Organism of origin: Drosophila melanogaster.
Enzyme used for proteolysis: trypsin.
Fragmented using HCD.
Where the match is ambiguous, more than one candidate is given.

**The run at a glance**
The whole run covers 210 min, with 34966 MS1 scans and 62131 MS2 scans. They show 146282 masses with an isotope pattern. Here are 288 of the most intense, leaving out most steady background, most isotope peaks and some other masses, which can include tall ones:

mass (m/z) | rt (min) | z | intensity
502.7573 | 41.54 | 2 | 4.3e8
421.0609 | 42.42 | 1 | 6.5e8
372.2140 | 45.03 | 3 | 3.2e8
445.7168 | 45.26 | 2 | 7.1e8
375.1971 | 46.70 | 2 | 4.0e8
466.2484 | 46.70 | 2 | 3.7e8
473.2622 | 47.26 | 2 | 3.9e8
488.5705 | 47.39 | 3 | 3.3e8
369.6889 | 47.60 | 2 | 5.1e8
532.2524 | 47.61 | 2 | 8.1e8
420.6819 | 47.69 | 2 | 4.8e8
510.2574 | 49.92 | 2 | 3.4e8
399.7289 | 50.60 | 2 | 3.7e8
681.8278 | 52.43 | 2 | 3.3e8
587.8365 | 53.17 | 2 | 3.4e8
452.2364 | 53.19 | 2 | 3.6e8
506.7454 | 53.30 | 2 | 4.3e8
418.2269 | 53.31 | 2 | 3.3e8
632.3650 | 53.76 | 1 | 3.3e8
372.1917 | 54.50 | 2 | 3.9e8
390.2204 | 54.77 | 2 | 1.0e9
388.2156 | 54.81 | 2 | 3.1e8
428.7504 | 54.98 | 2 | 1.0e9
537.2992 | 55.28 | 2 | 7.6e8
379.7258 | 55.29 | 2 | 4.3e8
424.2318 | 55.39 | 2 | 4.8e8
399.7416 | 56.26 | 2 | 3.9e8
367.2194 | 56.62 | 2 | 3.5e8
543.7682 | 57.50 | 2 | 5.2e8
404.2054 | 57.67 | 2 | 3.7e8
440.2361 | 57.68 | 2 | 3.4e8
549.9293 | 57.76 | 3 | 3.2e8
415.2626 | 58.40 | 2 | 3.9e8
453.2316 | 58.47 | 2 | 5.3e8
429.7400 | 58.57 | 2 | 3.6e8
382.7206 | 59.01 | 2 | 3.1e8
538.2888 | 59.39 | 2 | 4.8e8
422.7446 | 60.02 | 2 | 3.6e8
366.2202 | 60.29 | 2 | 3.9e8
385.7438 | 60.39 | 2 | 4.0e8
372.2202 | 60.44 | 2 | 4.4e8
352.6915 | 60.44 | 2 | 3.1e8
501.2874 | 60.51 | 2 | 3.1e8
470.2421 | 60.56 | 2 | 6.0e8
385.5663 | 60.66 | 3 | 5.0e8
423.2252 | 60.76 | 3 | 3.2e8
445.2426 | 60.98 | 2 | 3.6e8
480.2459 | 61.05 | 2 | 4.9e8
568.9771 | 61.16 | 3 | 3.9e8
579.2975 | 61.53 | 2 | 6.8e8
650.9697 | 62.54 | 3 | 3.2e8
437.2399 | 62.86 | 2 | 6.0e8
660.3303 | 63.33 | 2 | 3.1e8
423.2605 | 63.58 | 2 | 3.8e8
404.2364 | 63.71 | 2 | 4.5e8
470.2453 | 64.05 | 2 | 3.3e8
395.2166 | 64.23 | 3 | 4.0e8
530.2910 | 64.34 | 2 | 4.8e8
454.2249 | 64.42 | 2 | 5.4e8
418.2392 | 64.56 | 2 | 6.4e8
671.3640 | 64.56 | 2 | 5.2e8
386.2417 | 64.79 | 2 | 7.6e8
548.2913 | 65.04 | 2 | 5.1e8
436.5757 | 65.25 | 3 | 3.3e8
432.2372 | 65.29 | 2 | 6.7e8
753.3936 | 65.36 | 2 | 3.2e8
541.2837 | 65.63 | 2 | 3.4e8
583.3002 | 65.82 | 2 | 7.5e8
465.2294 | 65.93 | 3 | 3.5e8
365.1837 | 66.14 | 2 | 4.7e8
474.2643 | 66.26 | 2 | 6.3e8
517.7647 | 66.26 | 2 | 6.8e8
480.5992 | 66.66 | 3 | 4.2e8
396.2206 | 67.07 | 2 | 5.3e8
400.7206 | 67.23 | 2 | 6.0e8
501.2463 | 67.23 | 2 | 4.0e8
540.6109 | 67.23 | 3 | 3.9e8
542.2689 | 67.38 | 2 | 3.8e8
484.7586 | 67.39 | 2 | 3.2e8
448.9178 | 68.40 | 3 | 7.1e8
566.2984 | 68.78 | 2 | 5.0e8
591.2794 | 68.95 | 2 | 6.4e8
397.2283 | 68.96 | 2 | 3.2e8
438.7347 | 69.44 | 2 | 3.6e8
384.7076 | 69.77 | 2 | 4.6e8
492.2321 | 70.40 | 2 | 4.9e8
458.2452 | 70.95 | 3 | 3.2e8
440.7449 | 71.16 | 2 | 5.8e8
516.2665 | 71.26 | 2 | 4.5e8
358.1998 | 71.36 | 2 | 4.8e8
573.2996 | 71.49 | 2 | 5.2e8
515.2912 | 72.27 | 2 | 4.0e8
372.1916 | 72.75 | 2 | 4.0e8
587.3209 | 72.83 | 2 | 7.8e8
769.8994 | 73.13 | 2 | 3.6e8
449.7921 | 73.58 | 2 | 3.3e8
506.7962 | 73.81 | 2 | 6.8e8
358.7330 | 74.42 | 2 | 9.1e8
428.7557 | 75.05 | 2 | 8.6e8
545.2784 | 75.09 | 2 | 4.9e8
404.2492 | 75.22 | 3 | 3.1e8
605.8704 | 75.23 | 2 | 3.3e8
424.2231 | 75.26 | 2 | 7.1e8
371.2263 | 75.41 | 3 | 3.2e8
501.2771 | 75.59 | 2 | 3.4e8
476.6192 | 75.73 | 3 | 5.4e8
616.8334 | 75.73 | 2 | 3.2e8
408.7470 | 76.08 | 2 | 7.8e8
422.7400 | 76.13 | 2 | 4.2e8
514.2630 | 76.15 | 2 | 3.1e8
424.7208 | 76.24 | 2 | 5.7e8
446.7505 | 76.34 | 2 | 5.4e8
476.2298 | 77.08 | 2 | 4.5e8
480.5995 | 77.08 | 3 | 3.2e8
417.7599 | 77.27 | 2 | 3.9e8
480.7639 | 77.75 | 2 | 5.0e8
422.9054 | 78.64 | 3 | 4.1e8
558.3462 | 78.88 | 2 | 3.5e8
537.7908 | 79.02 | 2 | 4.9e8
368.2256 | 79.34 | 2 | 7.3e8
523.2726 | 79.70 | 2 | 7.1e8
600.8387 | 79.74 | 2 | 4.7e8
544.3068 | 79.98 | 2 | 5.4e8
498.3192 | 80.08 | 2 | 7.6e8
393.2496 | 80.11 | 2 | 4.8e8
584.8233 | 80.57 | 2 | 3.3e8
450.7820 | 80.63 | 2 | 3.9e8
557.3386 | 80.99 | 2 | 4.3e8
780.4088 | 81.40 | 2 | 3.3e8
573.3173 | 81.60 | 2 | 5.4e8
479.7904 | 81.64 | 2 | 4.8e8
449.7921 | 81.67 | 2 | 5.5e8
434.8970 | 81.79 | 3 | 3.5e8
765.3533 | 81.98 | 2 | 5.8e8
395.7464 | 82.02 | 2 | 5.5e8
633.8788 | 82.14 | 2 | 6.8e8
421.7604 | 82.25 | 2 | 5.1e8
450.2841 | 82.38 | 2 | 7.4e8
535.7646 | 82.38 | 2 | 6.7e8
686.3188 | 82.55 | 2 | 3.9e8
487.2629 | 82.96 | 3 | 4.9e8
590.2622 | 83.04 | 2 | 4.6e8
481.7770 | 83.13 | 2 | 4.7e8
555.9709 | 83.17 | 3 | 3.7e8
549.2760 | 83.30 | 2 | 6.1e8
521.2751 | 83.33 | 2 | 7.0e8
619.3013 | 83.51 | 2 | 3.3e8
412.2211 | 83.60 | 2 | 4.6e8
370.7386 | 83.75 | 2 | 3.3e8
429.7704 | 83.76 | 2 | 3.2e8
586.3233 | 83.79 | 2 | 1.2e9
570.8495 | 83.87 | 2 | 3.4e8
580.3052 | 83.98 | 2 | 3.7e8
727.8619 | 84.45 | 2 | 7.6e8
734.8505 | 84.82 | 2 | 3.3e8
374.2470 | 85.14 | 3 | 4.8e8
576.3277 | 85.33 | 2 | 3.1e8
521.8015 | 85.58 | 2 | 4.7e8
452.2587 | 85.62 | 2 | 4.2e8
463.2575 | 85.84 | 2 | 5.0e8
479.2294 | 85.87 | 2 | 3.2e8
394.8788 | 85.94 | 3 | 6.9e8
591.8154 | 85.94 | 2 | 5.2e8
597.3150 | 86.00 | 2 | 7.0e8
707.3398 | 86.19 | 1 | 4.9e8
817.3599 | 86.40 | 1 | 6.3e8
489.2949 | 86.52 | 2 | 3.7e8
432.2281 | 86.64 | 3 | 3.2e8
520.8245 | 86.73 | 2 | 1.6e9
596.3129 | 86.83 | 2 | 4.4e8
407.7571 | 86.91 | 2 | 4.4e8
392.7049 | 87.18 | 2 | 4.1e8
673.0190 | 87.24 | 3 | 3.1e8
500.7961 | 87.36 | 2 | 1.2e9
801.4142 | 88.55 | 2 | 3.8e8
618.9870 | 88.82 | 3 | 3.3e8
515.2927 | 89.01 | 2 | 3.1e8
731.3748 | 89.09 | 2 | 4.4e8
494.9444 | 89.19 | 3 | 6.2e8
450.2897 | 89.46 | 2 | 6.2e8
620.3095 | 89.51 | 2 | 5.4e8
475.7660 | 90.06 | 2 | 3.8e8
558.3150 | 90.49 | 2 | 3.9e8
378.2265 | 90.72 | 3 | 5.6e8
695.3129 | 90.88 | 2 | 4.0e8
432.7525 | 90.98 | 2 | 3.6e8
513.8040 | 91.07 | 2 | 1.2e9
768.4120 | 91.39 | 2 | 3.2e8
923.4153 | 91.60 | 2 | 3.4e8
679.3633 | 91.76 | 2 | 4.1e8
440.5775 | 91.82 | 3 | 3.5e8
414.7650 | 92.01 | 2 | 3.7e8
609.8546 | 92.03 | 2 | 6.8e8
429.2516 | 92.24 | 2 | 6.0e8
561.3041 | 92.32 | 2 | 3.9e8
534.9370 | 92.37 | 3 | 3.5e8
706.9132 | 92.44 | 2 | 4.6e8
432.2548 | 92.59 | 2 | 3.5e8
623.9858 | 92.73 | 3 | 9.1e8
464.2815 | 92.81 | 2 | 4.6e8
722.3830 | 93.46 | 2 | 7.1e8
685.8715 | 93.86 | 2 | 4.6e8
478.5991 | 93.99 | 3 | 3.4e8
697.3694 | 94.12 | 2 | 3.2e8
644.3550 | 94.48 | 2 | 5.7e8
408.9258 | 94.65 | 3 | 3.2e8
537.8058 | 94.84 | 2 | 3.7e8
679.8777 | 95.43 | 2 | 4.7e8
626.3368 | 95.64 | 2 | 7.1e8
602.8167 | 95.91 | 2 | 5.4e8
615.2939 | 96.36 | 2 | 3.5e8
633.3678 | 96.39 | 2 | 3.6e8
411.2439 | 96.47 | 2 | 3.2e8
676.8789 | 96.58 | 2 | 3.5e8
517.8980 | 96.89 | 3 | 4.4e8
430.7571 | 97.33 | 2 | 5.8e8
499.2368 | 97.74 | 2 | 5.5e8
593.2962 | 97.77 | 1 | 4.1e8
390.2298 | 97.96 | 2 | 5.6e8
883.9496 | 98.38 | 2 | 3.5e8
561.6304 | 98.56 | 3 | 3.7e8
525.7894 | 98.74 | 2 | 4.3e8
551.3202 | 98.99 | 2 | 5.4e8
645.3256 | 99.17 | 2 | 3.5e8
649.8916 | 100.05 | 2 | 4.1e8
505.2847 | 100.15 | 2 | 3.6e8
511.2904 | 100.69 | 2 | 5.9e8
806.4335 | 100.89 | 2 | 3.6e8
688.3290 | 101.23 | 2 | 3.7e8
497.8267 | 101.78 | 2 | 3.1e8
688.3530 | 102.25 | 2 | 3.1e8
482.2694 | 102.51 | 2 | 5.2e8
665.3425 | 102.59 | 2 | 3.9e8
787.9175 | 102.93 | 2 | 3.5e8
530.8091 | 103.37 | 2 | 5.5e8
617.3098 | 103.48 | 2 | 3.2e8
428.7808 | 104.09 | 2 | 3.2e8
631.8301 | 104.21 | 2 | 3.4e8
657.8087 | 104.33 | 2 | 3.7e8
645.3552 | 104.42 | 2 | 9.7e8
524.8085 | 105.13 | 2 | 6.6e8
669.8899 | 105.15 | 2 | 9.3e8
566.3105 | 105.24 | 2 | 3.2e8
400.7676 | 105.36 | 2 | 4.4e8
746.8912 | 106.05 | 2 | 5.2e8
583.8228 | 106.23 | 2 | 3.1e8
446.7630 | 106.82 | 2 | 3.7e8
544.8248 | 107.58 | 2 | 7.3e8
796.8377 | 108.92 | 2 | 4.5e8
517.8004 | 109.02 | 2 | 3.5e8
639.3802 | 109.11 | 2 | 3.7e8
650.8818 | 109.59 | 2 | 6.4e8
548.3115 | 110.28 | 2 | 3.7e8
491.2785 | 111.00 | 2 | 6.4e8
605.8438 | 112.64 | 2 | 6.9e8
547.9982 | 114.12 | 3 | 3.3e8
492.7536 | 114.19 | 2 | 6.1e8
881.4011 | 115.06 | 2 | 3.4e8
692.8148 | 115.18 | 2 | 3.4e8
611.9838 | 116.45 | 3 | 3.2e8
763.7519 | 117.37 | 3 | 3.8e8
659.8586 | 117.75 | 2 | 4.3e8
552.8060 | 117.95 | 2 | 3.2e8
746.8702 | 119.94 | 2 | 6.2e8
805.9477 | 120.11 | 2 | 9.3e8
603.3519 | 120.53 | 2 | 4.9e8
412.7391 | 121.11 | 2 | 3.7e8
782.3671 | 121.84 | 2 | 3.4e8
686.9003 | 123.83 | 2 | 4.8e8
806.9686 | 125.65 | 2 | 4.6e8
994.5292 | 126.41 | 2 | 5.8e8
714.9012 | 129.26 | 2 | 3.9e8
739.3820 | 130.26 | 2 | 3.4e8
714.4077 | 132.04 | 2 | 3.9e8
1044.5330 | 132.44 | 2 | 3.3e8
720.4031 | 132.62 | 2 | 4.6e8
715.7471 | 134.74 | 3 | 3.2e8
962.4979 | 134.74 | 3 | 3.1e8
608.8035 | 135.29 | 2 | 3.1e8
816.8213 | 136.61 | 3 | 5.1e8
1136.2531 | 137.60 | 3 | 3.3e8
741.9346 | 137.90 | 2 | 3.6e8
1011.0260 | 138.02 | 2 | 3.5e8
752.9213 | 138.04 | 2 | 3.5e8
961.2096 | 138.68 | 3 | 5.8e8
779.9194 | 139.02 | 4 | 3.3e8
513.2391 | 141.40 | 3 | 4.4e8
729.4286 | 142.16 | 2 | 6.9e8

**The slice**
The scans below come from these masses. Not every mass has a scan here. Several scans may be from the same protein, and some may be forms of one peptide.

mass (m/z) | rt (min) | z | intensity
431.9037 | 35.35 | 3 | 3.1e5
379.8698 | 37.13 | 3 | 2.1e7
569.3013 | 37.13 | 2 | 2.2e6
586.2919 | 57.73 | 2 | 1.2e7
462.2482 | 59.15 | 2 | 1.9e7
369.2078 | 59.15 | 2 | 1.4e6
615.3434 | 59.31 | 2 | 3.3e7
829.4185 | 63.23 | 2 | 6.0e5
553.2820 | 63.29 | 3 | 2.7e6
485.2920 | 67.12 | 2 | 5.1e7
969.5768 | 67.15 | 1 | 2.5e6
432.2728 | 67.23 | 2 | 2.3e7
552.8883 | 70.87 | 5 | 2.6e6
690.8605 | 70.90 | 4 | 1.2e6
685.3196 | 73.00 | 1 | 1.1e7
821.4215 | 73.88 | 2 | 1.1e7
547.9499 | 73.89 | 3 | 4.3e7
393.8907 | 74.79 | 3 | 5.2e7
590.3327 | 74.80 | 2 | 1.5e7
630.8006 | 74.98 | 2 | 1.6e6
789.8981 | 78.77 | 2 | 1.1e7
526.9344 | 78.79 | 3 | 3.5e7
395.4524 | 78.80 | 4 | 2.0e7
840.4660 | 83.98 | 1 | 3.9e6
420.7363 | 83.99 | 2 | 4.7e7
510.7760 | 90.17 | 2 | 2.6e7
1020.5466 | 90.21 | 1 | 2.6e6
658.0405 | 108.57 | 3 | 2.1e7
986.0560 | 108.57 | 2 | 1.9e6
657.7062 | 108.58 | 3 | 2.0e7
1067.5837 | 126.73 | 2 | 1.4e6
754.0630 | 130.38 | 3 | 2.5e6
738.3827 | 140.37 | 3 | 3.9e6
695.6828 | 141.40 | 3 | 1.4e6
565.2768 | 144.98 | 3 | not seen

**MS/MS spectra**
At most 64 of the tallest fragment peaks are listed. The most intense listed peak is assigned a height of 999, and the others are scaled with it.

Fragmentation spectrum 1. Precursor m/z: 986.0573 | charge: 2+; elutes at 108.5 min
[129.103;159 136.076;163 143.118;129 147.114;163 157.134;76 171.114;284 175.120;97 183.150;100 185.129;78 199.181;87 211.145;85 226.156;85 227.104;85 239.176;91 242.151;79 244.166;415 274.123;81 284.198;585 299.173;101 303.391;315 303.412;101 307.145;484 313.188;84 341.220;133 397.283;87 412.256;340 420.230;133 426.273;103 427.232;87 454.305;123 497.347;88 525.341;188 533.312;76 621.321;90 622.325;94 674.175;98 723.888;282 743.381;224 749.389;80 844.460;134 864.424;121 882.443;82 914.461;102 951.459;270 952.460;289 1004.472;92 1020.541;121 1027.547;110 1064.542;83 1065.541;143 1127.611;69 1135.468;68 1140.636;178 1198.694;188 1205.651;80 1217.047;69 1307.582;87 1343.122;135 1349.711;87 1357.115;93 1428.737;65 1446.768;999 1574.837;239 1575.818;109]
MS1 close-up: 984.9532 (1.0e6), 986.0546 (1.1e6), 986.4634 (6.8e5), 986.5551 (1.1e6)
First choice: AVIIGAPGSGKGTISELIC(+57.02)K
Confidence: almost certain, 99%
Next best: none
Fragment annotation: 1446.77 -> y14+; 284.20 -> b3+; 307.15 -> y2+; 171.11 -> b2+; 723.89 -> y14++; 1574.84 -> y16+; 525.34 -> b6+; 147.11 -> y1+; 129.10 -> y1-H2O+; 844.46 -> y17++; 420.23 -> y3+; 143.12 -> a2+; 454.31 -> b5+; 1020.54 -> y9+; 497.35 -> a6+; 397.28 -> b4+; 427.23 -> internal PGSGK; 1349.71 -> y13+; 274.12 -> internal IC(+57.02); 749.39 -> y6+; 1205.65 -> y11+; 242.15 -> internal IGA; 533.31 -> y4+

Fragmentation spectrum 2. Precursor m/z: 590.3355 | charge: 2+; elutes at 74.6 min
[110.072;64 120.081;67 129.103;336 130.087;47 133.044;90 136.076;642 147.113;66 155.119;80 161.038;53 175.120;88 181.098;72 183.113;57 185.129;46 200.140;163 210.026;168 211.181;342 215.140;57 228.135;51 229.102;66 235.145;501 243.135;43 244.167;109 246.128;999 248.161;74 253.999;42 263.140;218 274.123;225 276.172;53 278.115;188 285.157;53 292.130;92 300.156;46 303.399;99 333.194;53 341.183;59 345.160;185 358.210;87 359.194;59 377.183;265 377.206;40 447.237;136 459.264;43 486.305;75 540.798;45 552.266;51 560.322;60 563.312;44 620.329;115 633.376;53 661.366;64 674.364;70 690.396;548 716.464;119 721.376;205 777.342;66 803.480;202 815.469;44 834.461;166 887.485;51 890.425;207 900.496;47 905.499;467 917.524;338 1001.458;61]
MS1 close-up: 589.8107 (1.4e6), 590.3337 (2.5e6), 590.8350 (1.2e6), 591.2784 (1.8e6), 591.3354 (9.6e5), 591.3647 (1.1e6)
First choice: VYNIGFKNPK
Confidence: almost certain, 99%
Next best: none
Fragment annotation: 136.08 -> Imm-Y; 690.40 -> y6+; 235.15 -> a2+; 917.52 -> y8+; 129.10 -> y1-H2O+; 377.18 -> b3+; 263.14 -> b2+; 803.48 -> y7+; 447.24 -> internal GFKN; 244.17 -> y2+; 358.21 -> y3+; 486.31 -> y4+; 120.08 -> Imm-F; 147.11 -> y1+; 341.18 -> y3-NH3+; 333.19 -> internal GFK; 285.16 -> internal NIG; 633.38 -> y5+; 130.09 -> y1-NH3+; 900.50 -> y8-NH3+; 540.80 -> y9++; 459.26 -> y8++

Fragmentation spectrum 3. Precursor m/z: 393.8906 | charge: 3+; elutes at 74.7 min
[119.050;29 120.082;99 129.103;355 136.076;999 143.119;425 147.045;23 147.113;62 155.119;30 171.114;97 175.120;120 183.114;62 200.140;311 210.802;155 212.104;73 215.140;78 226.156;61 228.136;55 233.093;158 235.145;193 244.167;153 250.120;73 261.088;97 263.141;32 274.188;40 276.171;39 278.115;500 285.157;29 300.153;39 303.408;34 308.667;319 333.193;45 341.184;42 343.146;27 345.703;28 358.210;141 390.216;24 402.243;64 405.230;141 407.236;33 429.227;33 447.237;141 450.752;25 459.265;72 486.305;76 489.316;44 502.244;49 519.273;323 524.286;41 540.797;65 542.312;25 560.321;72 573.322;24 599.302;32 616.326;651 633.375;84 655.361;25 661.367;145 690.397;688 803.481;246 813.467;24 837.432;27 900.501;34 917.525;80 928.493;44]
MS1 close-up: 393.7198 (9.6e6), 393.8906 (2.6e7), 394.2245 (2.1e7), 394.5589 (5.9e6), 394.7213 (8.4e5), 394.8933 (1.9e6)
The same neutral mass as scan 2, in a different charge state and at about the same time. The peaks in common include scan 2's y3+, y4+, y5+, y6+, y7+, y8+, y8++ and y9++.
First choice: VYNIGFKNPK
Confidence: almost certain, 99%
Next best: none
Fragment annotation: 136.08 -> Imm-Y; 690.40 -> y6+; 129.10 -> y1-H2O+; 803.48 -> y7+; 235.15 -> a2+; 244.17 -> y2+; 358.21 -> y3+; 447.24 -> internal GFKN; 120.08 -> Imm-F; 633.38 -> y5+; 917.53 -> y8+; 486.31 -> y4+; 459.27 -> y8++; 540.80 -> y9++; 402.24 -> y7++; 147.11 -> y1+; 226.16 -> y2-H2O+; 333.19 -> internal GFK; 341.18 -> y3-NH3+; 900.50 -> y8-NH3+; 263.14 -> b2+; 285.16 -> internal NIG; 345.70 -> y6++; 450.75 -> y8-NH3++; 390.22 -> internal FKN

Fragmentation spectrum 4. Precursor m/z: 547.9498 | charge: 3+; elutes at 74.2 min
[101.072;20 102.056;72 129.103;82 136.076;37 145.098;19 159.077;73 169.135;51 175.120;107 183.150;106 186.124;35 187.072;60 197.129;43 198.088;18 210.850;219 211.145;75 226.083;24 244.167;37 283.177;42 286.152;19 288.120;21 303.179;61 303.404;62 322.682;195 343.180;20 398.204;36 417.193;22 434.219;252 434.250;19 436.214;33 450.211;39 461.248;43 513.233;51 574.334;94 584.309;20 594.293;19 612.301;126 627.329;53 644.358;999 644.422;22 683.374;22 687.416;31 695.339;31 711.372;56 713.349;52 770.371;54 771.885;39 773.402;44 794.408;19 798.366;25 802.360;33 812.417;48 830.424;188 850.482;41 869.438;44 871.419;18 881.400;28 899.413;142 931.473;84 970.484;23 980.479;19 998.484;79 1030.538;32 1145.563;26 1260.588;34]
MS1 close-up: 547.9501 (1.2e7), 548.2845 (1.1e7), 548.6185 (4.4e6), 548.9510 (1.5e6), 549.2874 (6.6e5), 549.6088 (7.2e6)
First choice: VPGKDDVTGEPLMQR
Confidence: almost certain, 99%
Next best: none
Fragment annotation: 644.36 -> y5+; 434.22 -> y3+; 322.68 -> y5++; 830.42 -> y7+; 612.30 -> b6+; 175.12 -> y1+; 183.15 -> internal PL-CO; 931.47 -> y8+; 998.48 -> b10+; 211.15 -> internal PL; 159.08 -> internal TG; 102.06 -> Imm-E; 303.18 -> y2+; 187.07 -> internal GE; 711.37 -> b7+; 627.33 -> y5-NH3+; 513.23 -> internal PGKDD; 169.14 -> a2+; 812.42 -> b8+; 773.40 -> y6+; 869.44 -> b9+; 197.13 -> b2+; 283.18 -> internal PGK; 771.89 -> y14++; 398.20 -> internal PGKD; 186.12 -> internal GK; 1260.59 -> y11+; 1030.54 -> y9+; 1145.56 -> y10+; 970.48 -> a10+; 417.19 -> y3-NH3+; 683.37 -> a7+; 288.12 -> internal TGE; 584.31 -> a6+; 101.07 -> Imm-Q; 286.15 -> y2-NH3+; 594.29 -> b6-H2O+; 980.48 -> b10-H2O+; 794.41 -> b8-H2O+

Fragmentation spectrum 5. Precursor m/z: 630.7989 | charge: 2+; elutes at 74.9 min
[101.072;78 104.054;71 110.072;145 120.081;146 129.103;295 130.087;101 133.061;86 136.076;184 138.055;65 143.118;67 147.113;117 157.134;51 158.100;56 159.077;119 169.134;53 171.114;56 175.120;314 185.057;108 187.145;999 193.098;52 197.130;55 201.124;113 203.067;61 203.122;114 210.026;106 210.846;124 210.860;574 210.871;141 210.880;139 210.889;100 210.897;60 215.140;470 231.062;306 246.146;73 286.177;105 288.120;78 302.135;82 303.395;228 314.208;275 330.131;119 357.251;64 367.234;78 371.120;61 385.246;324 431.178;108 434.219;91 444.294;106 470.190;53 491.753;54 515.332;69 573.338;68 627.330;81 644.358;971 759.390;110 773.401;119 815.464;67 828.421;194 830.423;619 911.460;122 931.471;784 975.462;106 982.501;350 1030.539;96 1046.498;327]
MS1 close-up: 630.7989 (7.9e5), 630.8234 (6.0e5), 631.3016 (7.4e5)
Compared with scan 4, the neutral mass is about 381.24 Da lighter. Shared peaks include that scan's y1+, y3+, y5+, y6+, y7+, y8+ and y9+. Moved by the same mass: scan 4's b6+ to 231.06 (b2+ here), b7+ to 330.13 (b3+ here), b8+ to 431.18 (b4+ here).
First choice: DDVTGEPLMQR
Confidence: almost certain, 99%
Next best: none
Fragment annotation: 644.36 -> y5+; 931.47 -> y8+; 830.42 -> y7+; 175.12 -> y1+; 231.06 -> b2+; 773.40 -> y6+; 330.13 -> b3+; 431.18 -> b4+; 1030.54 -> y9+; 434.22 -> y3+; 302.14 -> a3+; 627.33 -> y5-NH3+; 288.12 -> internal TGE; 101.07 -> Imm-Q; 104.05 -> Imm-M; 203.07 -> a2+; 470.19 -> b5-H2O+

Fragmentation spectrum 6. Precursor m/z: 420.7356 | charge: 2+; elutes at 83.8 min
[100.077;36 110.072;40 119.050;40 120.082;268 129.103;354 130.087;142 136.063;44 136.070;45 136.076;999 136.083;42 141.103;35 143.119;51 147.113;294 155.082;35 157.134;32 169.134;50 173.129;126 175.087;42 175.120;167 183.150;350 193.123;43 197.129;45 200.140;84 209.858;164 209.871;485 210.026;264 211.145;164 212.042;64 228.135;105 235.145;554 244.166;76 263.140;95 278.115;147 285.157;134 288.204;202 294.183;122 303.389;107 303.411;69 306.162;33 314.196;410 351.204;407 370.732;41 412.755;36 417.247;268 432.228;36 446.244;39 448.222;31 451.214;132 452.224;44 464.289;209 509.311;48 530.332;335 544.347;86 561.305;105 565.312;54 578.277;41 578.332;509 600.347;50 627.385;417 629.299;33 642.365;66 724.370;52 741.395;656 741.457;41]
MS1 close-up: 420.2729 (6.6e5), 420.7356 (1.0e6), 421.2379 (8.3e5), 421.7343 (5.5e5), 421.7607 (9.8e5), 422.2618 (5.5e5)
Compared with scan 3, this peptide measures about 339.19 Da lighter. Shared peaks include scan 3's b2+ and y1+. Moved by the same mass: scan 3's y5+ to 294.18 (y2+ here), y6+ to 351.20 (y3+ here), y7+ to 464.29 (y4+ here), y8+ to 578.33 (y5+ here).
First choice: VYNIGFK
Confidence: almost certain, 99%
Next best: none
Fragment annotation: 136.08 -> Imm-Y; 741.40 -> y6+; 235.15 -> a2+; 578.33 -> y5+; 351.20 -> y3+; 129.10 -> y1-H2O+; 147.11 -> y1+; 120.08 -> Imm-F; 464.29 -> y4+; 278.12 -> internal YN; 130.09 -> y1-NH3+; 285.16 -> internal NIG; 294.18 -> y2+; 228.14 -> internal NI; 561.31 -> y5-NH3+; 263.14 -> b2+; 200.14 -> internal NI-CO; 724.37 -> y6-NH3+; 432.23 -> internal NIGF; 448.22 -> internal YNIG

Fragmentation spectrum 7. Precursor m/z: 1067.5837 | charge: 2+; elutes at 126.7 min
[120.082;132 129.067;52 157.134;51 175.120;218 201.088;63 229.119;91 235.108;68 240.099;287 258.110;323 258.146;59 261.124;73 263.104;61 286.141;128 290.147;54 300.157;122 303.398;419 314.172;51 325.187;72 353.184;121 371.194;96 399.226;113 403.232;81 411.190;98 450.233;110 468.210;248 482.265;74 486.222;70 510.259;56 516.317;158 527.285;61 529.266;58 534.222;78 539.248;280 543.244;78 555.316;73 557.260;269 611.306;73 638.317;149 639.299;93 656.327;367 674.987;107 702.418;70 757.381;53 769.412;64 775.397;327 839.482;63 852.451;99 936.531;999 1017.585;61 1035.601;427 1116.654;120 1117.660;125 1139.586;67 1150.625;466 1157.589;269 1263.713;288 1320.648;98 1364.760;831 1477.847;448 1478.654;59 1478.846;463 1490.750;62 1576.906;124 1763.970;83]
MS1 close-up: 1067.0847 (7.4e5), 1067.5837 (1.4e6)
First choice: EQIDAVITLDVPHSVIIDR as its M+1 isotope
Confidence: almost certain, 99%
Next best: none
Fragment annotation: 936.53 -> y8+; 1364.76 -> y12+; 1150.63 -> y10+; 1478.85 -> y13+ isotope; 1477.85 -> y13+; 1035.60 -> y9+; 656.33 -> b6+; 258.11 -> b2+; 1263.71 -> y11+; 240.10 -> b2-H2O+; 539.25 -> b5-H2O+; 557.26 -> b5+; 468.21 -> b4-H2O+; 175.12 -> y1+; 516.32 -> y4+; 638.32 -> b6-H2O+; 286.14 -> internal DAV; 1576.91 -> y14+; 300.16 -> internal IDA; 353.18 -> b3-H2O+; 399.23 -> internal IDAV; 852.45 -> b8-H2O+; 371.19 -> b3+; 639.30 -> b6-NH3+; 229.12 -> internal ID; 403.23 -> y3+; 486.22 -> b4+; 702.42 -> y6+; 769.41 -> b7+; 839.48 -> y7+; 1017.59 -> y9-H2O+; 529.27 -> a5+; 290.15 -> y2+

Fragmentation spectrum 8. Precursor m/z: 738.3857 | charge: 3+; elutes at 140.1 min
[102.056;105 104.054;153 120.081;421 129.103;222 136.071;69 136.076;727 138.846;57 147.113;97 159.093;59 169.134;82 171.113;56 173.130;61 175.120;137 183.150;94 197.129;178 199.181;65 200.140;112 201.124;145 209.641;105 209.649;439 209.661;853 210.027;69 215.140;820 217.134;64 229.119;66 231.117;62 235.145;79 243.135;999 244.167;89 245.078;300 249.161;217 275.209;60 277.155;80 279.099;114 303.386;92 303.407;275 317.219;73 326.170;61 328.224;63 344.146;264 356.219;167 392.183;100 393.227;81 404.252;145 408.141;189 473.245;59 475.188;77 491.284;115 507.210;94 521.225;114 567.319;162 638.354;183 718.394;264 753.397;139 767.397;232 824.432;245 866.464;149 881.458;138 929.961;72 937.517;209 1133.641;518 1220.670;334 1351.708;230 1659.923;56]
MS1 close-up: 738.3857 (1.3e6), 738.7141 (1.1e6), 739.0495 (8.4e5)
First choice: LELYDEVMSPVIAWYEKK
Confidence: highly likely, 90%
Next best: none
Fragment annotation: 243.14 -> b2+; 215.14 -> a2+; 136.08 -> Imm-Y; 1133.64 -> y9+; 1220.67 -> y10+; 245.08 -> internal DE; 344.15 -> internal DEV; 824.43 -> y6+; 1351.71 -> y11+; 129.10 -> y1-H2O+; 249.16 -> internal LY-CO; 937.52 -> y7+; 408.14 -> internal YDE; 197.13 -> internal PV; 356.22 -> b3+; 567.32 -> y4+; 104.05 -> Imm-M; 201.12 -> internal EV-CO; 404.25 -> y3+; 753.40 -> y5+; 279.10 -> internal YD; 521.23 -> internal ELYD; 102.06 -> Imm-E; 392.18 -> internal LYD; 147.11 -> y1+; 507.21 -> internal YDEV; 169.13 -> internal PV-CO; 277.16 -> internal LY; 475.19 -> internal DEVM; 229.12 -> internal EV; 328.22 -> a3+; 231.12 -> internal VM; 275.21 -> y2+; 159.09 -> Imm-W

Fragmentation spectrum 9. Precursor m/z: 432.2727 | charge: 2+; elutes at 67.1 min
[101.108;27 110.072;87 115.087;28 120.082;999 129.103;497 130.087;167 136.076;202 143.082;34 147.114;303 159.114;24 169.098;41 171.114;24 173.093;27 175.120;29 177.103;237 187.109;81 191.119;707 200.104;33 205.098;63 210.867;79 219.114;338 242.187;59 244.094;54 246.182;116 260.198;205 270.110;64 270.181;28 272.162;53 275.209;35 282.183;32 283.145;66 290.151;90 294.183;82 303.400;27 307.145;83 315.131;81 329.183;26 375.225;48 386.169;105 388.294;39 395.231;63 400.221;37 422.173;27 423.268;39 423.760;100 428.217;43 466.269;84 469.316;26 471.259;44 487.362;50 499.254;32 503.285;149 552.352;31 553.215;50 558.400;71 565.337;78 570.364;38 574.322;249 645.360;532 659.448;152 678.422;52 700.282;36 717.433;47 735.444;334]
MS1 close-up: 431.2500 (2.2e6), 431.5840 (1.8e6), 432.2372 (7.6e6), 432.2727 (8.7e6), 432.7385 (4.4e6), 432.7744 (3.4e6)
First choice: KGLVATFK
Confidence: almost certain, 99%
Next best: none
Fragment annotation: 120.08 -> Imm-F; 129.10 -> y1-H2O+; 735.44 -> y7+; 147.11 -> y1+; 130.09 -> y1-NH3+; 423.76 -> precursor-NH3++; 466.27 -> y4+; 294.18 -> y2+; 565.34 -> y5+; 395.23 -> y3+; 272.16 -> internal VAT; 678.42 -> y6+; 717.43 -> b7+; 169.10 -> b2-NH3+; 423.27 -> precursor-H2O++; 570.36 -> b6+; 282.18 -> b3-NH3+; 552.35 -> b6-H2O+; 270.18 -> internal GLV; 101.11 -> a1+; 469.32 -> b5+
Likely also present: AFAAGADIK (2+), giving 219.11 -> b2+; 260.20 -> y2+; 290.15 -> b3+; 375.23 -> y3+; 503.29 -> y5+; 574.32 -> y6+; 645.36 -> y7+

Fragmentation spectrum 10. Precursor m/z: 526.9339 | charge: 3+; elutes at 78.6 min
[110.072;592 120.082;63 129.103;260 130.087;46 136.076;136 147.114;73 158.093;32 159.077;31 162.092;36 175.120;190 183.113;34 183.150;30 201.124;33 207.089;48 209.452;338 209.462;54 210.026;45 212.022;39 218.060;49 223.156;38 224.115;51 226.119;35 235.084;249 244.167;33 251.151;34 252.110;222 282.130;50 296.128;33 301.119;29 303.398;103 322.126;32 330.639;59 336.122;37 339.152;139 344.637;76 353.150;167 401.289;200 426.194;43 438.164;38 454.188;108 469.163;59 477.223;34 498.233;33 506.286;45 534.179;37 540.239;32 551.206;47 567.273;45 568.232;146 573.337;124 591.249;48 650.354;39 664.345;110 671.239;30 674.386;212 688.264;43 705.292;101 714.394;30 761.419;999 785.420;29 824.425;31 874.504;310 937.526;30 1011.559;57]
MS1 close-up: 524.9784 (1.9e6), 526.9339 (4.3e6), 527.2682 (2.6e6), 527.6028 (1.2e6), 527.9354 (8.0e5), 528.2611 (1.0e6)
First choice: NHGC(+57.02)VHISTGDILR
Confidence: almost certain, 99%
Next best: none
Fragment annotation: 761.42 -> y7+; 110.07 -> Imm-H; 874.50 -> y8+; 235.08 -> b4++; 252.11 -> b2+; 674.39 -> y6+; 401.29 -> y3+; 175.12 -> y1+; 353.15 -> b6++; 568.23 -> b5+; 573.34 -> y5+; 664.35 -> y12++; 454.19 -> internal HGC(+57.02)V; 705.29 -> b6+; 344.64 -> b6-NH3++; 469.16 -> b4+; 1011.56 -> y9+; 224.12 -> a2+; 218.06 -> internal GC(+57.02); 551.21 -> b5-NH3+; 506.29 -> y9++; 688.26 -> b6-NH3+; 223.16 -> internal HI-CO; 183.11 -> internal IS-H2O; 251.15 -> internal HI; 201.12 -> internal IS; 540.24 -> a5+; 158.09 -> y1-NH3+; 159.08 -> internal TG

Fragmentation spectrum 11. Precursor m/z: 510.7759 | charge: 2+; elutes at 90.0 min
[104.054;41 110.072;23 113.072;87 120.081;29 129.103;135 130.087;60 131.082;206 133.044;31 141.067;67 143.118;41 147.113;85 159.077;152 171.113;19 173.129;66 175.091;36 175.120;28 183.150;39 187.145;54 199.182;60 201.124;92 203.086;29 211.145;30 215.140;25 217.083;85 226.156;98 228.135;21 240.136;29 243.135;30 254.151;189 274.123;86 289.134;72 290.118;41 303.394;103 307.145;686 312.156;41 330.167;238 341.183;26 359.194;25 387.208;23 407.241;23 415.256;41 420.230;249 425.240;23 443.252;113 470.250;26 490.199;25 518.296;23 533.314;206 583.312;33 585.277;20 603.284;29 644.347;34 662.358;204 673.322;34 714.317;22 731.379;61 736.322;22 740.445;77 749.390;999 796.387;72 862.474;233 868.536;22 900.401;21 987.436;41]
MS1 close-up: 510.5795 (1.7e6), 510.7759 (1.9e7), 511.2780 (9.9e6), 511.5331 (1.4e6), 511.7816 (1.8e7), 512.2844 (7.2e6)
Relative to scan 1, this peptide measures about 950.56 Da lighter. The peaks in common include scan 1's y1+, y2+, y3+, y4+ and y6+.
First choice: GTISELIC(+57.02)K
Confidence: almost certain, 99%
Next best: none
Fragment annotation: 749.39 -> y6+; 307.15 -> y2+; 420.23 -> y3+; 330.17 -> internal ISE; 862.47 -> y7+; 533.31 -> y4+; 131.08 -> a2+; 662.36 -> y5+; 254.15 -> b3-H2O+; 159.08 -> b2+; 129.10 -> y1-H2O+; 443.25 -> internal ISEL; 201.12 -> internal IS; 147.11 -> y1+; 217.08 -> internal SE; 289.13 -> y2-H2O+; 141.07 -> b2-H2O+; 173.13 -> internal IS-CO; 731.38 -> y6-H2O+; 130.09 -> y1-NH3+; 187.15 -> internal TI-CO; 290.12 -> y2-NH3+; 312.16 -> internal ISE-H2O; 644.35 -> y5-H2O+; 583.31 -> b6-H2O+; 133.04 -> Imm-C(cam); 243.14 -> internal EL; 341.18 -> b4-H2O+; 215.14 -> internal TI; 359.19 -> b4+; 387.21 -> internal LIC(+57.02)
Likely also present: MAAVGLSWEDAHSR (3+), giving 175.12 -> y1+; 203.09 -> b2+; 274.12 -> b3+; 470.25 -> y4+; 585.28 -> y5+; 714.32 -> y6+; 900.40 -> y7+; 987.44 -> y8+

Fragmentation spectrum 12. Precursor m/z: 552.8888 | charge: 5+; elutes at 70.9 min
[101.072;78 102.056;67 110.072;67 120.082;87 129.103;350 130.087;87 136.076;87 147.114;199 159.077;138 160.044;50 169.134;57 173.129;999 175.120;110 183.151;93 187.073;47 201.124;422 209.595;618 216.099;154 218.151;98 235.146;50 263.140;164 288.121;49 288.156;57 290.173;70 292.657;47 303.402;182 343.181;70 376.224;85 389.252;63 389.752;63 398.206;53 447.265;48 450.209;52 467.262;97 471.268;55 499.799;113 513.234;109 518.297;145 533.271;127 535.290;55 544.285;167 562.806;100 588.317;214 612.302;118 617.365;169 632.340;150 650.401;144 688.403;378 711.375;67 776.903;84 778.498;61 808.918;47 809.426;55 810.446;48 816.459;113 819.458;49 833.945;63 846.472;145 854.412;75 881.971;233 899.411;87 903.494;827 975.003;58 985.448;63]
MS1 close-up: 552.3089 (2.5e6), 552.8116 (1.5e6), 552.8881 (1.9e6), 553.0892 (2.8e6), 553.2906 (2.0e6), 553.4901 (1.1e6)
Against scan 4, the neutral mass is about 1118.58 Da heavier. Shared peaks include that scan's b6+ and b7+. Shifted by that mass, divided by the ion's charge: that scan's y5++ to 881.97 (y15++ here).
First choice: VPGKDDVTGEPLMQREDDKPHVVAK
Confidence: highly likely, 90%
Next best: none
Fragment annotation: 201.12 -> y2-NH3+; 129.10 -> y1-H2O+; 881.97 -> y15++; 588.32 -> y15+++; 147.11 -> y1+; 650.40 -> y6+; 612.30 -> b6+; 513.23 -> internal PGKDD; 218.15 -> y2+; 130.09 -> y1-NH3+; 776.90 -> y13++; 101.07 -> Imm-Q; 110.07 -> Imm-H; 711.38 -> b7+; 102.06 -> Imm-E; 389.75 -> y7++; 778.50 -> y7+; 975.00 -> y17++; 169.13 -> a2+; 398.21 -> internal PGKD; 288.12 -> internal TGE; 447.27 -> y8++

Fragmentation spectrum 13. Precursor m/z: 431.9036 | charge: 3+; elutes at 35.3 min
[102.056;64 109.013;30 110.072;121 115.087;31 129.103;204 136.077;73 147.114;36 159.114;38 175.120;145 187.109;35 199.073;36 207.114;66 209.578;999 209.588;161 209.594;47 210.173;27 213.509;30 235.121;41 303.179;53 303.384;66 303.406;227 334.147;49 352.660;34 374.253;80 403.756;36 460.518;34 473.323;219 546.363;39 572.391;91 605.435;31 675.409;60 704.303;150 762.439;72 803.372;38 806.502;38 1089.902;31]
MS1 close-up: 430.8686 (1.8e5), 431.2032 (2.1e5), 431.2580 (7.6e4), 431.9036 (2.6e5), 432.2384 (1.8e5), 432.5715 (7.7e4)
First choice: EDDKPHVVAKR
Confidence: highly likely, 95%
Next best: none
Fragment annotation: 473.32 -> y4+; 704.30 -> b6-H2O+; 175.12 -> y1+; 110.07 -> Imm-H; 572.39 -> y5+; 374.25 -> y3+; 102.06 -> a1+; 806.50 -> y7+; 803.37 -> b7-H2O+; 403.76 -> y7++; 352.66 -> b6-H2O++

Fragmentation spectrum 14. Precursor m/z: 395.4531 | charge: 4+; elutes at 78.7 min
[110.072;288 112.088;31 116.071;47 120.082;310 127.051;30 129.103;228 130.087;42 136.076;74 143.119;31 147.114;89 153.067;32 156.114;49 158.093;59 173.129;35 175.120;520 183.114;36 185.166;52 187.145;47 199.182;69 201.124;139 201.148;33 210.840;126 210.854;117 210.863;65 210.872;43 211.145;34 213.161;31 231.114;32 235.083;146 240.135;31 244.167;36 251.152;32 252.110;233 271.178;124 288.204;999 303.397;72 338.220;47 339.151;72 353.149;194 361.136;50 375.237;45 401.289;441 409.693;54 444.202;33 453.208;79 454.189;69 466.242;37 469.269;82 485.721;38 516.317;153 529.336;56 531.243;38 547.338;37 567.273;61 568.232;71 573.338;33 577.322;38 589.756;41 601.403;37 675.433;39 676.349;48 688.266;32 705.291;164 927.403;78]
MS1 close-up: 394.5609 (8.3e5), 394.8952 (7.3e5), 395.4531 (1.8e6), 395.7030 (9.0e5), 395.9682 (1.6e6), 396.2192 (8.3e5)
Same neutral mass as scan 10, in a different charge state and at about the same time. Shared peaks include scan 10's b2+, b4++, b5+, b6+, b6++, y1+, y3+ and y5+.
First choice: NHGC(+57.02)VHISTGDILR
Confidence: almost certain, 99%
Next best: none
Fragment annotation: 288.20 -> y2+; 175.12 -> y1+; 401.29 -> y3+; 110.07 -> Imm-H; 252.11 -> b2+; 353.15 -> b6++; 705.29 -> b6+; 516.32 -> y4+; 235.08 -> b4++; 201.12 -> internal IS; 271.18 -> y2-NH3+; 453.21 -> b8++; 568.23 -> b5+; 454.19 -> internal HGC(+57.02)V; 158.09 -> y1-NH3+; 409.69 -> b7++; 361.14 -> internal STGD; 589.76 -> b11++; 183.11 -> internal IS-H2O; 173.13 -> internal IS-CO; 201.15 -> y3++; 573.34 -> y5+; 444.20 -> b8-H2O++; 251.15 -> internal HI; 688.27 -> b6-NH3+; 112.09 -> Imm-R-NH3

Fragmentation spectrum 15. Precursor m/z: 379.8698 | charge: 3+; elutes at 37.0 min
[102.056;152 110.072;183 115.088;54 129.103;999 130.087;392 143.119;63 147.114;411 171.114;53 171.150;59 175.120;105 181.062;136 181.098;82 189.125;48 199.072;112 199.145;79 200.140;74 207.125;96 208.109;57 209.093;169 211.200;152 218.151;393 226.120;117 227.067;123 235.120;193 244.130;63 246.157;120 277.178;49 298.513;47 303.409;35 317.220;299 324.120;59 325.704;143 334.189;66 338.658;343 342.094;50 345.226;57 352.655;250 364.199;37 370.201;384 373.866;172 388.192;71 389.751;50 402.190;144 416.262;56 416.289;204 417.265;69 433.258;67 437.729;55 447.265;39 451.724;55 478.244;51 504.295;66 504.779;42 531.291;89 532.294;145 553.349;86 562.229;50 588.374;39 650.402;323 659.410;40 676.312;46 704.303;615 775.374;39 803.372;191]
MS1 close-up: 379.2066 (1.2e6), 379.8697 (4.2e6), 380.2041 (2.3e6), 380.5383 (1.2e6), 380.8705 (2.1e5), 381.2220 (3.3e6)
Compared with scan 13, this peptide measures about 156.10 Da lighter. Moved by the same mass, divided by the ion's charge: that scan's y3+ to 218.15 (y2+ here), y4+ to 317.22 (y3+ here), y5+ to 416.29 (y4+ here), y7+ to 650.40 (y6+ here), y7++ to 325.70 (y6++ here).
First choice: EDDKPHVVAK
Confidence: almost certain, 99%
Next best: none
Fragment annotation: 129.10 -> y1-H2O+; 704.30 -> b6-H2O+; 147.11 -> y1+; 218.15 -> y2+; 130.09 -> y1-NH3+; 650.40 -> y6+; 317.22 -> y3+; 352.66 -> b6-H2O++; 416.29 -> y4+; 235.12 -> internal PH; 803.37 -> b7-H2O+; 110.07 -> Imm-H; 373.87 -> precursor-H2O+++; 102.06 -> a1+; 402.19 -> b7-H2O++; 325.70 -> y6++; 227.07 -> b2-H2O+; 207.13 -> internal PH-CO; 553.35 -> y5+; 199.15 -> internal VV; 200.14 -> y2-H2O+; 433.26 -> internal PHVV; 504.30 -> internal PHVVA; 334.19 -> internal PHV; 244.13 -> internal DK; 143.12 -> internal VA-CO; 171.15 -> internal VV-CO; 451.72 -> b8-H2O++; 171.11 -> internal VA; 478.24 -> internal DKPH; 342.09 -> b3-H2O+; 389.75 -> y7++; 277.18 -> y5++; 298.51 -> y8+++; 504.78 -> y9++; 447.27 -> y8++

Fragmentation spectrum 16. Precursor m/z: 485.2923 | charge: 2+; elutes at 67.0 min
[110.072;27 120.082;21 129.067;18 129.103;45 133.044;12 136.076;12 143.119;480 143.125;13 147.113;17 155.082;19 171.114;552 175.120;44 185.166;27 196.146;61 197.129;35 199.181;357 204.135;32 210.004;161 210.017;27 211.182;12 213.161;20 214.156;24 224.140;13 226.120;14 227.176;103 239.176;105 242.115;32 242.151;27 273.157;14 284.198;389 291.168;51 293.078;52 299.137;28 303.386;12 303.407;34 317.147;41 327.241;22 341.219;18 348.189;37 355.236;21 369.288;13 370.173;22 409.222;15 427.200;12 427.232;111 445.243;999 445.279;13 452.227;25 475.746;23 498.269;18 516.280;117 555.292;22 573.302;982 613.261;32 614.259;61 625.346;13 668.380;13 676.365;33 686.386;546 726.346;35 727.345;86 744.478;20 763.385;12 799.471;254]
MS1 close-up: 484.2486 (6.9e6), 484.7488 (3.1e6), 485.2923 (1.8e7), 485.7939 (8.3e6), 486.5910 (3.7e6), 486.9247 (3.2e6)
Against scan 1, this peptide measures about 1001.53 Da lighter. Shared peaks include scan 1's b2+, b3+ and y1+. Shifted by that mass: scan 1's y13+ to 348.19 (y4+ here), y14+ to 445.24 (y5+ here), y16+ to 573.30 (y7+ here).
First choice: AVIIGAPGSGK
Confidence: almost certain, 99%
Next best: none
Fragment annotation: 445.24 -> y5+; 573.30 -> y7+; 171.11 -> b2+; 686.39 -> y8+; 143.12 -> a2+; 284.20 -> b3+; 199.18 -> internal II-CO; 799.47 -> y9+; 516.28 -> y6+; 427.23 -> y5-H2O+; 227.18 -> internal II; 291.17 -> y3+; 129.10 -> y1-H2O+; 348.19 -> y4+; 204.14 -> y2+; 242.12 -> internal PGS; 299.14 -> internal PGSG; 185.17 -> internal VI-CO; 242.15 -> internal IGA; 555.29 -> y7-H2O+; 355.24 -> internal IIGA; 213.16 -> internal VI; 155.08 -> internal PG; 129.07 -> internal GA; 498.27 -> y6-H2O+; 147.11 -> y1+; 273.16 -> y3-H2O+; 226.12 -> internal GAP; 668.38 -> y8-H2O+

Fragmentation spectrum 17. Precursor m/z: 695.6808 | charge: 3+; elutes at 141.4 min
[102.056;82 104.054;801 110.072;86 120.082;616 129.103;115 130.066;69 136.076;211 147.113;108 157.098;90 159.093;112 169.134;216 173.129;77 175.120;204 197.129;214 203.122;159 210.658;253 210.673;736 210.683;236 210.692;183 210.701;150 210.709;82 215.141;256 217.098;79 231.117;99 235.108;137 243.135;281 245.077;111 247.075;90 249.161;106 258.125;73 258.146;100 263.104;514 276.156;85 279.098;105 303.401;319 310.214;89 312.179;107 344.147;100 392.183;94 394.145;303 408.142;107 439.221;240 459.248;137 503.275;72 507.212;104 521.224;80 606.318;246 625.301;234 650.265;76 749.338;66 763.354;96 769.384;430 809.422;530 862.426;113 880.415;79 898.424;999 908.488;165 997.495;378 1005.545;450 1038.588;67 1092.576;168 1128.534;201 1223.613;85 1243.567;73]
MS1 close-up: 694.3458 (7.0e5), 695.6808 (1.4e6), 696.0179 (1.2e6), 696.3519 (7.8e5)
Compared with scan 8, this peptide measures about 128.11 Da lighter. Shared peaks include scan 8's b2+ and y1+. Moved by the same mass: scan 8's y9+ to 1005.55 (y8+ here), y10+ to 1092.58 (y9+ here), y11+ to 1223.61 (y10+ here).
First choice: LELYDEVMSPVIAWYEK
Confidence: almost certain, 99%
Next best: none
Fragment annotation: 104.05 -> Imm-M; 809.42 -> y6+; 1005.55 -> y8+; 243.14 -> b2+; 215.14 -> a2+; 439.22 -> y3+; 625.30 -> y4+; 136.08 -> Imm-Y; 1092.58 -> y9+; 908.49 -> y7+; 129.10 -> y1-H2O+; 862.43 -> b7+; 159.09 -> Imm-W; 147.11 -> y1+; 408.14 -> internal YDE; 507.21 -> internal YDEV; 258.15 -> y2-H2O+; 344.15 -> internal DEV; 763.35 -> b6+; 392.18 -> internal LYD; 310.21 -> internal PVI; 1223.61 -> y10+; 276.16 -> y2+; 102.06 -> Imm-E; 521.22 -> internal ELYD; 503.28 -> y8++

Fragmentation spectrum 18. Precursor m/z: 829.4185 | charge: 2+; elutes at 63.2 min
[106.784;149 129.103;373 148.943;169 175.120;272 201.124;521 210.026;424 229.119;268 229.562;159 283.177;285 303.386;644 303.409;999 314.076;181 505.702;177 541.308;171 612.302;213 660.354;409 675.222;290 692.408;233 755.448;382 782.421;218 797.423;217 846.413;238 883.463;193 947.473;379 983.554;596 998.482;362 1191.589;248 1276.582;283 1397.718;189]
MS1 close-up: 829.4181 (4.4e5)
Against scan 4, this peptide measures about 15.99 Da heavier. Shared peaks include scan 4's b6+, b10+ and y1+. Shifted by that mass: scan 4's y5+ to 660.35, y7+ to 846.41, y8+ to 947.47, y11+ to 1276.58.
First choice: VPGKDDVTGEPLM(+15.99)QR
Confidence: highly likely, 90%
Next best: none
Fragment annotation: 660.35 -> y5+; 947.47 -> y8+; 998.48 -> b10+; 283.18 -> internal PGK; 1276.58 -> y11+; 175.12 -> y1+; 1191.59 -> b12-NH3+; 846.41 -> y7+; 782.42 -> y7-CH4SO+; 797.42 -> precursor-CH4SO++; 612.30 -> b6+; 883.46 -> y8-CH4SO+; 1397.72 -> y13-CH4SO+

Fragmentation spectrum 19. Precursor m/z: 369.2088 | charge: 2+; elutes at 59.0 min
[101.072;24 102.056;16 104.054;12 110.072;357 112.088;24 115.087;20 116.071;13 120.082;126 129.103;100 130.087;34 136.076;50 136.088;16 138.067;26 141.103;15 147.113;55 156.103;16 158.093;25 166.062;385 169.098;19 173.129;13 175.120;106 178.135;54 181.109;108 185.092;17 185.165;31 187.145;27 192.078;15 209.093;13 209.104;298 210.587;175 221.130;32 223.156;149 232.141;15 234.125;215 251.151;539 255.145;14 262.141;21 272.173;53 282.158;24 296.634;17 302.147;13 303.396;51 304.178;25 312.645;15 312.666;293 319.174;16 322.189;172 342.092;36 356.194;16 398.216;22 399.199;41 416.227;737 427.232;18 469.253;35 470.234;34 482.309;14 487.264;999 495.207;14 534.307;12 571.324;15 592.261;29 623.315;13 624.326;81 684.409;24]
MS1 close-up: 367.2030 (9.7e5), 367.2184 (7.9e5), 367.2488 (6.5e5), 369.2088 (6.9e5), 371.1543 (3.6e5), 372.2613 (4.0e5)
First choice: IHAPSGR
Confidence: almost certain, 99%
Next best: none
Fragment annotation: 487.26 -> y5+; 416.23 -> y4+; 251.15 -> b2+; 110.07 -> Imm-H; 209.10 -> internal HA; 312.67 -> y6++; 322.19 -> b3+; 223.16 -> a2+; 181.11 -> internal HA-CO; 175.12 -> y1+; 624.33 -> y6+; 399.20 -> y4-NH3+; 469.25 -> y5-H2O+; 470.23 -> y5-NH3+; 158.09 -> y1-NH3+; 304.18 -> b3-H2O+; 112.09 -> Imm-R-NH3; 398.22 -> y4-H2O+; 169.10 -> internal AP; 185.09 -> internal PS; 319.17 -> y3+; 141.10 -> internal AP-CO; 232.14 -> y2+; 302.15 -> y3-NH3+

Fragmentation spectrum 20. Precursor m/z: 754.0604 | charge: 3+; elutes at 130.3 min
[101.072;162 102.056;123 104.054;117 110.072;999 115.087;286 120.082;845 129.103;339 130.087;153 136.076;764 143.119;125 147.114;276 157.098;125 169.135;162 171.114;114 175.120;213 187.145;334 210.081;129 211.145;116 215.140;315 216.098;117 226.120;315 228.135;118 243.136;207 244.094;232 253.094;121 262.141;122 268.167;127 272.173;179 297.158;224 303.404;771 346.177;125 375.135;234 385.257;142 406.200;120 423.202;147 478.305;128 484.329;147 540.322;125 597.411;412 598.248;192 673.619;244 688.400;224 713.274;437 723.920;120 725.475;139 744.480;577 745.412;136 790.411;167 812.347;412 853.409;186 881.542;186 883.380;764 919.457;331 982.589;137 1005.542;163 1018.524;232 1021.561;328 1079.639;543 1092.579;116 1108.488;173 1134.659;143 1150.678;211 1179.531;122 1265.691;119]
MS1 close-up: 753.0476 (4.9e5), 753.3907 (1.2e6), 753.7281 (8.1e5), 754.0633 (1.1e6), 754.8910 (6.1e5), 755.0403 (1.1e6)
First choice: RLELYDEVM(+15.99)SPVIAWYEK as its M+3 isotope
Confidence: about even, 50%
Next best: none
Fragment annotation: 136.08 -> Imm-Y; 129.10 -> y1-H2O+; 919.46 -> b7+; 147.11 -> y1+; 1018.52 -> b8+; 790.41 -> b6+; 1005.54 -> y8+; 130.09 -> y1-NH3+; 102.06 -> Imm-E; 104.05 -> Imm-M; 1092.58 -> y9+

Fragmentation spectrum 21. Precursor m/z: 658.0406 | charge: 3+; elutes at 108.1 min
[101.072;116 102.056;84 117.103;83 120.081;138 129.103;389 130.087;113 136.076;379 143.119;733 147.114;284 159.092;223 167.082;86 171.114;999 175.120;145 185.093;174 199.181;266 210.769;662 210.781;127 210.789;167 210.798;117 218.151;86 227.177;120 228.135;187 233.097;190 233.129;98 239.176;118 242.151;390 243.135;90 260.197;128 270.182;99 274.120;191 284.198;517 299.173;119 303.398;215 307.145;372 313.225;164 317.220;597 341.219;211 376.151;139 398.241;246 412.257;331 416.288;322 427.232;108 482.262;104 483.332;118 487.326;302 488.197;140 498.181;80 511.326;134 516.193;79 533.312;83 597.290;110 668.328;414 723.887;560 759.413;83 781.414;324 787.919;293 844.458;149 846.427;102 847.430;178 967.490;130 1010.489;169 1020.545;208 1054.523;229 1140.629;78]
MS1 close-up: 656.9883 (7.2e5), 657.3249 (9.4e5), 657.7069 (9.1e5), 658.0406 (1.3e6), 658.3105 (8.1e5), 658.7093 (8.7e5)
First choice: AVIIGAPGSGKGTISELIC(+57.02)K as its M+1 isotope
Confidence: almost certain, 99%
Next best: none
Fragment annotation: 171.11 -> b2+; 143.12 -> a2+; 723.89 -> y14++; 284.20 -> b3+; 242.15 -> internal IGA; 129.10 -> y1-H2O+; 307.15 -> y2+; 787.92 -> y16++; 147.11 -> y1+; 1020.55 -> y9+; 844.46 -> y17++; 130.09 -> y1-NH3+; 427.23 -> internal PGSGK; 482.26 -> y8++; 102.06 -> Imm-E; 759.41 -> y15++; 533.31 -> y4+

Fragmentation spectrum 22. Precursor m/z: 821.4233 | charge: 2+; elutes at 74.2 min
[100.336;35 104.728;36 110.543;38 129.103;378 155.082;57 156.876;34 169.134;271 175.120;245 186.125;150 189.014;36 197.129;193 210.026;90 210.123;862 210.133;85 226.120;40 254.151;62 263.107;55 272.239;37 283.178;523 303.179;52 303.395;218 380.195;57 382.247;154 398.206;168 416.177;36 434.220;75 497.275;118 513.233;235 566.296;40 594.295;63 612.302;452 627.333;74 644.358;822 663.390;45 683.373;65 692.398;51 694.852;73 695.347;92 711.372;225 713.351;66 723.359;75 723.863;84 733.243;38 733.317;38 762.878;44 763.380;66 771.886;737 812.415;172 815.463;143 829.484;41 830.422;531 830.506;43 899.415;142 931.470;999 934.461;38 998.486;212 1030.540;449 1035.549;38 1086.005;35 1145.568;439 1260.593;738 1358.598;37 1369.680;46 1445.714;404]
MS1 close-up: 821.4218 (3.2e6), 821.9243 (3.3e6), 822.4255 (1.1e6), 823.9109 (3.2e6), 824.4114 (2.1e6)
The same neutral mass as scan 4, in a different charge state and at about the same time. The peaks in common include scan 4's y3+, y5+, y7+, y8+, y9+, y10+, y11+ and y14++.
First choice: VPGKDDVTGEPLMQR
Confidence: almost certain, 99%
Next best: none
Fragment annotation: 931.47 -> y8+; 644.36 -> y5+; 1260.59 -> y11+; 771.89 -> y14++; 830.42 -> y7+; 283.18 -> internal PGK; 612.30 -> b6+; 1030.54 -> y9+; 1145.57 -> y10+; 1445.71 -> y13+; 169.13 -> a2+; 175.12 -> y1+; 513.23 -> internal PGKDD; 711.37 -> b7+; 998.49 -> b10+; 197.13 -> b2+; 812.42 -> b8+; 398.21 -> internal PGKD; 382.25 -> b4+; 186.13 -> internal GK; 497.28 -> b5+; 695.35 -> y12++ isotope; 723.86 -> y13++ isotope; 434.22 -> y3+; 723.36 -> y13++; 627.33 -> y5-NH3+; 694.85 -> y12++; 763.38 -> y14-NH3++; 683.37 -> a7+; 594.30 -> b6-H2O+; 254.15 -> b3+; 155.08 -> internal PG; 303.18 -> y2+; 762.88 -> y14-H2O++; 416.18 -> internal GKDD

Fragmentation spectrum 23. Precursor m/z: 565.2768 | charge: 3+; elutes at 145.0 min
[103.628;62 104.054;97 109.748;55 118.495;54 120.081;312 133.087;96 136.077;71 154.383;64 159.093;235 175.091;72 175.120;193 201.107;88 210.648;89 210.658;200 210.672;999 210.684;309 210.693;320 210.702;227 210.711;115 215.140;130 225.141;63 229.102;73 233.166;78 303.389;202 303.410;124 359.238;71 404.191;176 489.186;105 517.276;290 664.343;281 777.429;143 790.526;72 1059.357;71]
First choice: EIWPMMELFLNDR
Confidence: highly likely, 90%
Next best: none
Fragment annotation: 120.08 -> Imm-F; 517.28 -> y4+; 664.34 -> y5+; 159.09 -> Imm-W; 175.12 -> y1+; 404.19 -> y3+; 777.43 -> y6+; 215.14 -> a2+; 489.19 -> internal PMME; 104.05 -> Imm-M

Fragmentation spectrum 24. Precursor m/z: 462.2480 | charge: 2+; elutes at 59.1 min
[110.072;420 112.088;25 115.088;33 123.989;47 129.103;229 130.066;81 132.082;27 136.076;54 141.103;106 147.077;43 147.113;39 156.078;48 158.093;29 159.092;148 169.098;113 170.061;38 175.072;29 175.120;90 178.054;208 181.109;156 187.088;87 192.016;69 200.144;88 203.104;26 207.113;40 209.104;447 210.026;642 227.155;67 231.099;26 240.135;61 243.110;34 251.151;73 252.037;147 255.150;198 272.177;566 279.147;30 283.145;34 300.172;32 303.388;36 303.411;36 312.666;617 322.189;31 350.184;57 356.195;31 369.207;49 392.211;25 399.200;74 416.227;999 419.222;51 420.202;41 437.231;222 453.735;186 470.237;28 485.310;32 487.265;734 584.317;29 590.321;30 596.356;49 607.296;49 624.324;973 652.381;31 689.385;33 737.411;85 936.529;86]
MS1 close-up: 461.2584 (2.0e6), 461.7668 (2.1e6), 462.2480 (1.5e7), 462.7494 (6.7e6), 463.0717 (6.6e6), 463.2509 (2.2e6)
Against scan 19, this peptide measures about 186.08 Da heavier. The two peak together, so the shorter may have broken off the longer in the ion source. Recurring here: scan 19's y1+, y4+, y5+, y6+ and y6++. Shifted by that mass: scan 19's b2+ to 437.23 (b3+ here).
First choice: WIHAPSGR
Confidence: almost certain, 99%
Next best: none
Fragment annotation: 416.23 -> y4+; 624.32 -> y6+; 487.27 -> y5+; 312.67 -> y6++; 272.18 -> a2+; 209.10 -> internal HA; 110.07 -> Imm-H; 437.23 -> b3+; 453.74 -> precursor-NH3++; 181.11 -> internal HA-CO; 159.09 -> Imm-W; 169.10 -> internal AP; 141.10 -> internal AP-CO; 175.12 -> y1+; 737.41 -> y7+; 399.20 -> y4-NH3+; 251.15 -> internal IH; 419.22 -> b3-H2O+; 607.30 -> y6-NH3+; 369.21 -> y7++; 300.17 -> b2+; 322.19 -> internal IHA; 158.09 -> y1-NH3+; 470.24 -> y5-NH3+; 112.09 -> Imm-R-NH3

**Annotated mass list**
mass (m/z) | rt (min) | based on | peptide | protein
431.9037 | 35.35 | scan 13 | EDDKPHVVAKR | Ak3
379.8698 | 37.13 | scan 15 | EDDKPHVVAK | Ak3
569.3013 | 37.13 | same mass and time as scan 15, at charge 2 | EDDKPHVVAK | Ak3
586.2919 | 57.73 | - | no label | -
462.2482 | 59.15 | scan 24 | WIHAPSGR | Ak3
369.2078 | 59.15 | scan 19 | IHAPSGR | Ak3
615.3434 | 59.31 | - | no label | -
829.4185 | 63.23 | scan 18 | VPGKDDVTGEPLM(+15.99)QR | Ak3
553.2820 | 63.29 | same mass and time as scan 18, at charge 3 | VPGKDDVTGEPLM(+15.99)QR | Ak3
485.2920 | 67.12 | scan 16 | AVIIGAPGSGK | Ak3
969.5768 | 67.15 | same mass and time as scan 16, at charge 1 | AVIIGAPGSGK | Ak3
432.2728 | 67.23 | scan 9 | KGLVATFK | Ak3
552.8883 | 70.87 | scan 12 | VPGKDDVTGEPLMQREDDKPHVVAK | Ak3
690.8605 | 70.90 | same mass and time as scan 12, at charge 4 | VPGKDDVTGEPLMQREDDKPHVVAK | Ak3
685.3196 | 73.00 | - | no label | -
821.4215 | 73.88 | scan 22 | VPGKDDVTGEPLMQR | Ak3
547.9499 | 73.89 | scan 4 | VPGKDDVTGEPLMQR | Ak3
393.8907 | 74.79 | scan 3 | VYNIGFKNPK | Ak3
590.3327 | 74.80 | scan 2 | VYNIGFKNPK | Ak3
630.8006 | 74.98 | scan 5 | DDVTGEPLMQR | Ak3
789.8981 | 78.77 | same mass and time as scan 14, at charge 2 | NHGC(+57.02)VHISTGDILR | Ak3
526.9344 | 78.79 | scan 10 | NHGC(+57.02)VHISTGDILR | Ak3
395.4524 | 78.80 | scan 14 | NHGC(+57.02)VHISTGDILR | Ak3
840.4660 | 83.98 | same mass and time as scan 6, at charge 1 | VYNIGFK | Ak3
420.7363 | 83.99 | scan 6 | VYNIGFK | Ak3
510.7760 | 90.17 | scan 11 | GTISELIC(+57.02)K | Ak3
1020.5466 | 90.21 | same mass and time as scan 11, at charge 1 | GTISELIC(+57.02)K | Ak3
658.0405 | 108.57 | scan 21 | AVIIGAPGSGKGTISELIC(+57.02)K as its M+1 isotope | Ak3
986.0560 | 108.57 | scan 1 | AVIIGAPGSGKGTISELIC(+57.02)K | Ak3
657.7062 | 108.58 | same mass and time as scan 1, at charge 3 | AVIIGAPGSGKGTISELIC(+57.02)K | Ak3
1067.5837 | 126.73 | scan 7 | EQIDAVITLDVPHSVIIDR as its M+1 isotope | Ak3
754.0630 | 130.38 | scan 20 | RLELYDEVM(+15.99)SPVIAWYEK as its M+3 isotope (uncertain) | Ak3, if the peptide is right
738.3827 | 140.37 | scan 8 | LELYDEVMSPVIAWYEKK | Ak3
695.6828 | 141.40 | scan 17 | LELYDEVMSPVIAWYEK | Ak3
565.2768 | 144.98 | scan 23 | EIWPMMELFLNDR | Ak3

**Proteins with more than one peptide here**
- Scans 1, 2, 3, 4, 5, 6, 7, 8, 9, 10, 11, 12, 13, 14, 15, 16, 17, 18, 19, 21, 22, 23 and 24: 18 peptides of GTP:AMP phosphotransferase, mitochondrial (Ak3, Q9VGU6). These scans cover residues 8-41, 104-122, 127-195 and 201-213 of its 216 residues. Scan 20 may belong here too.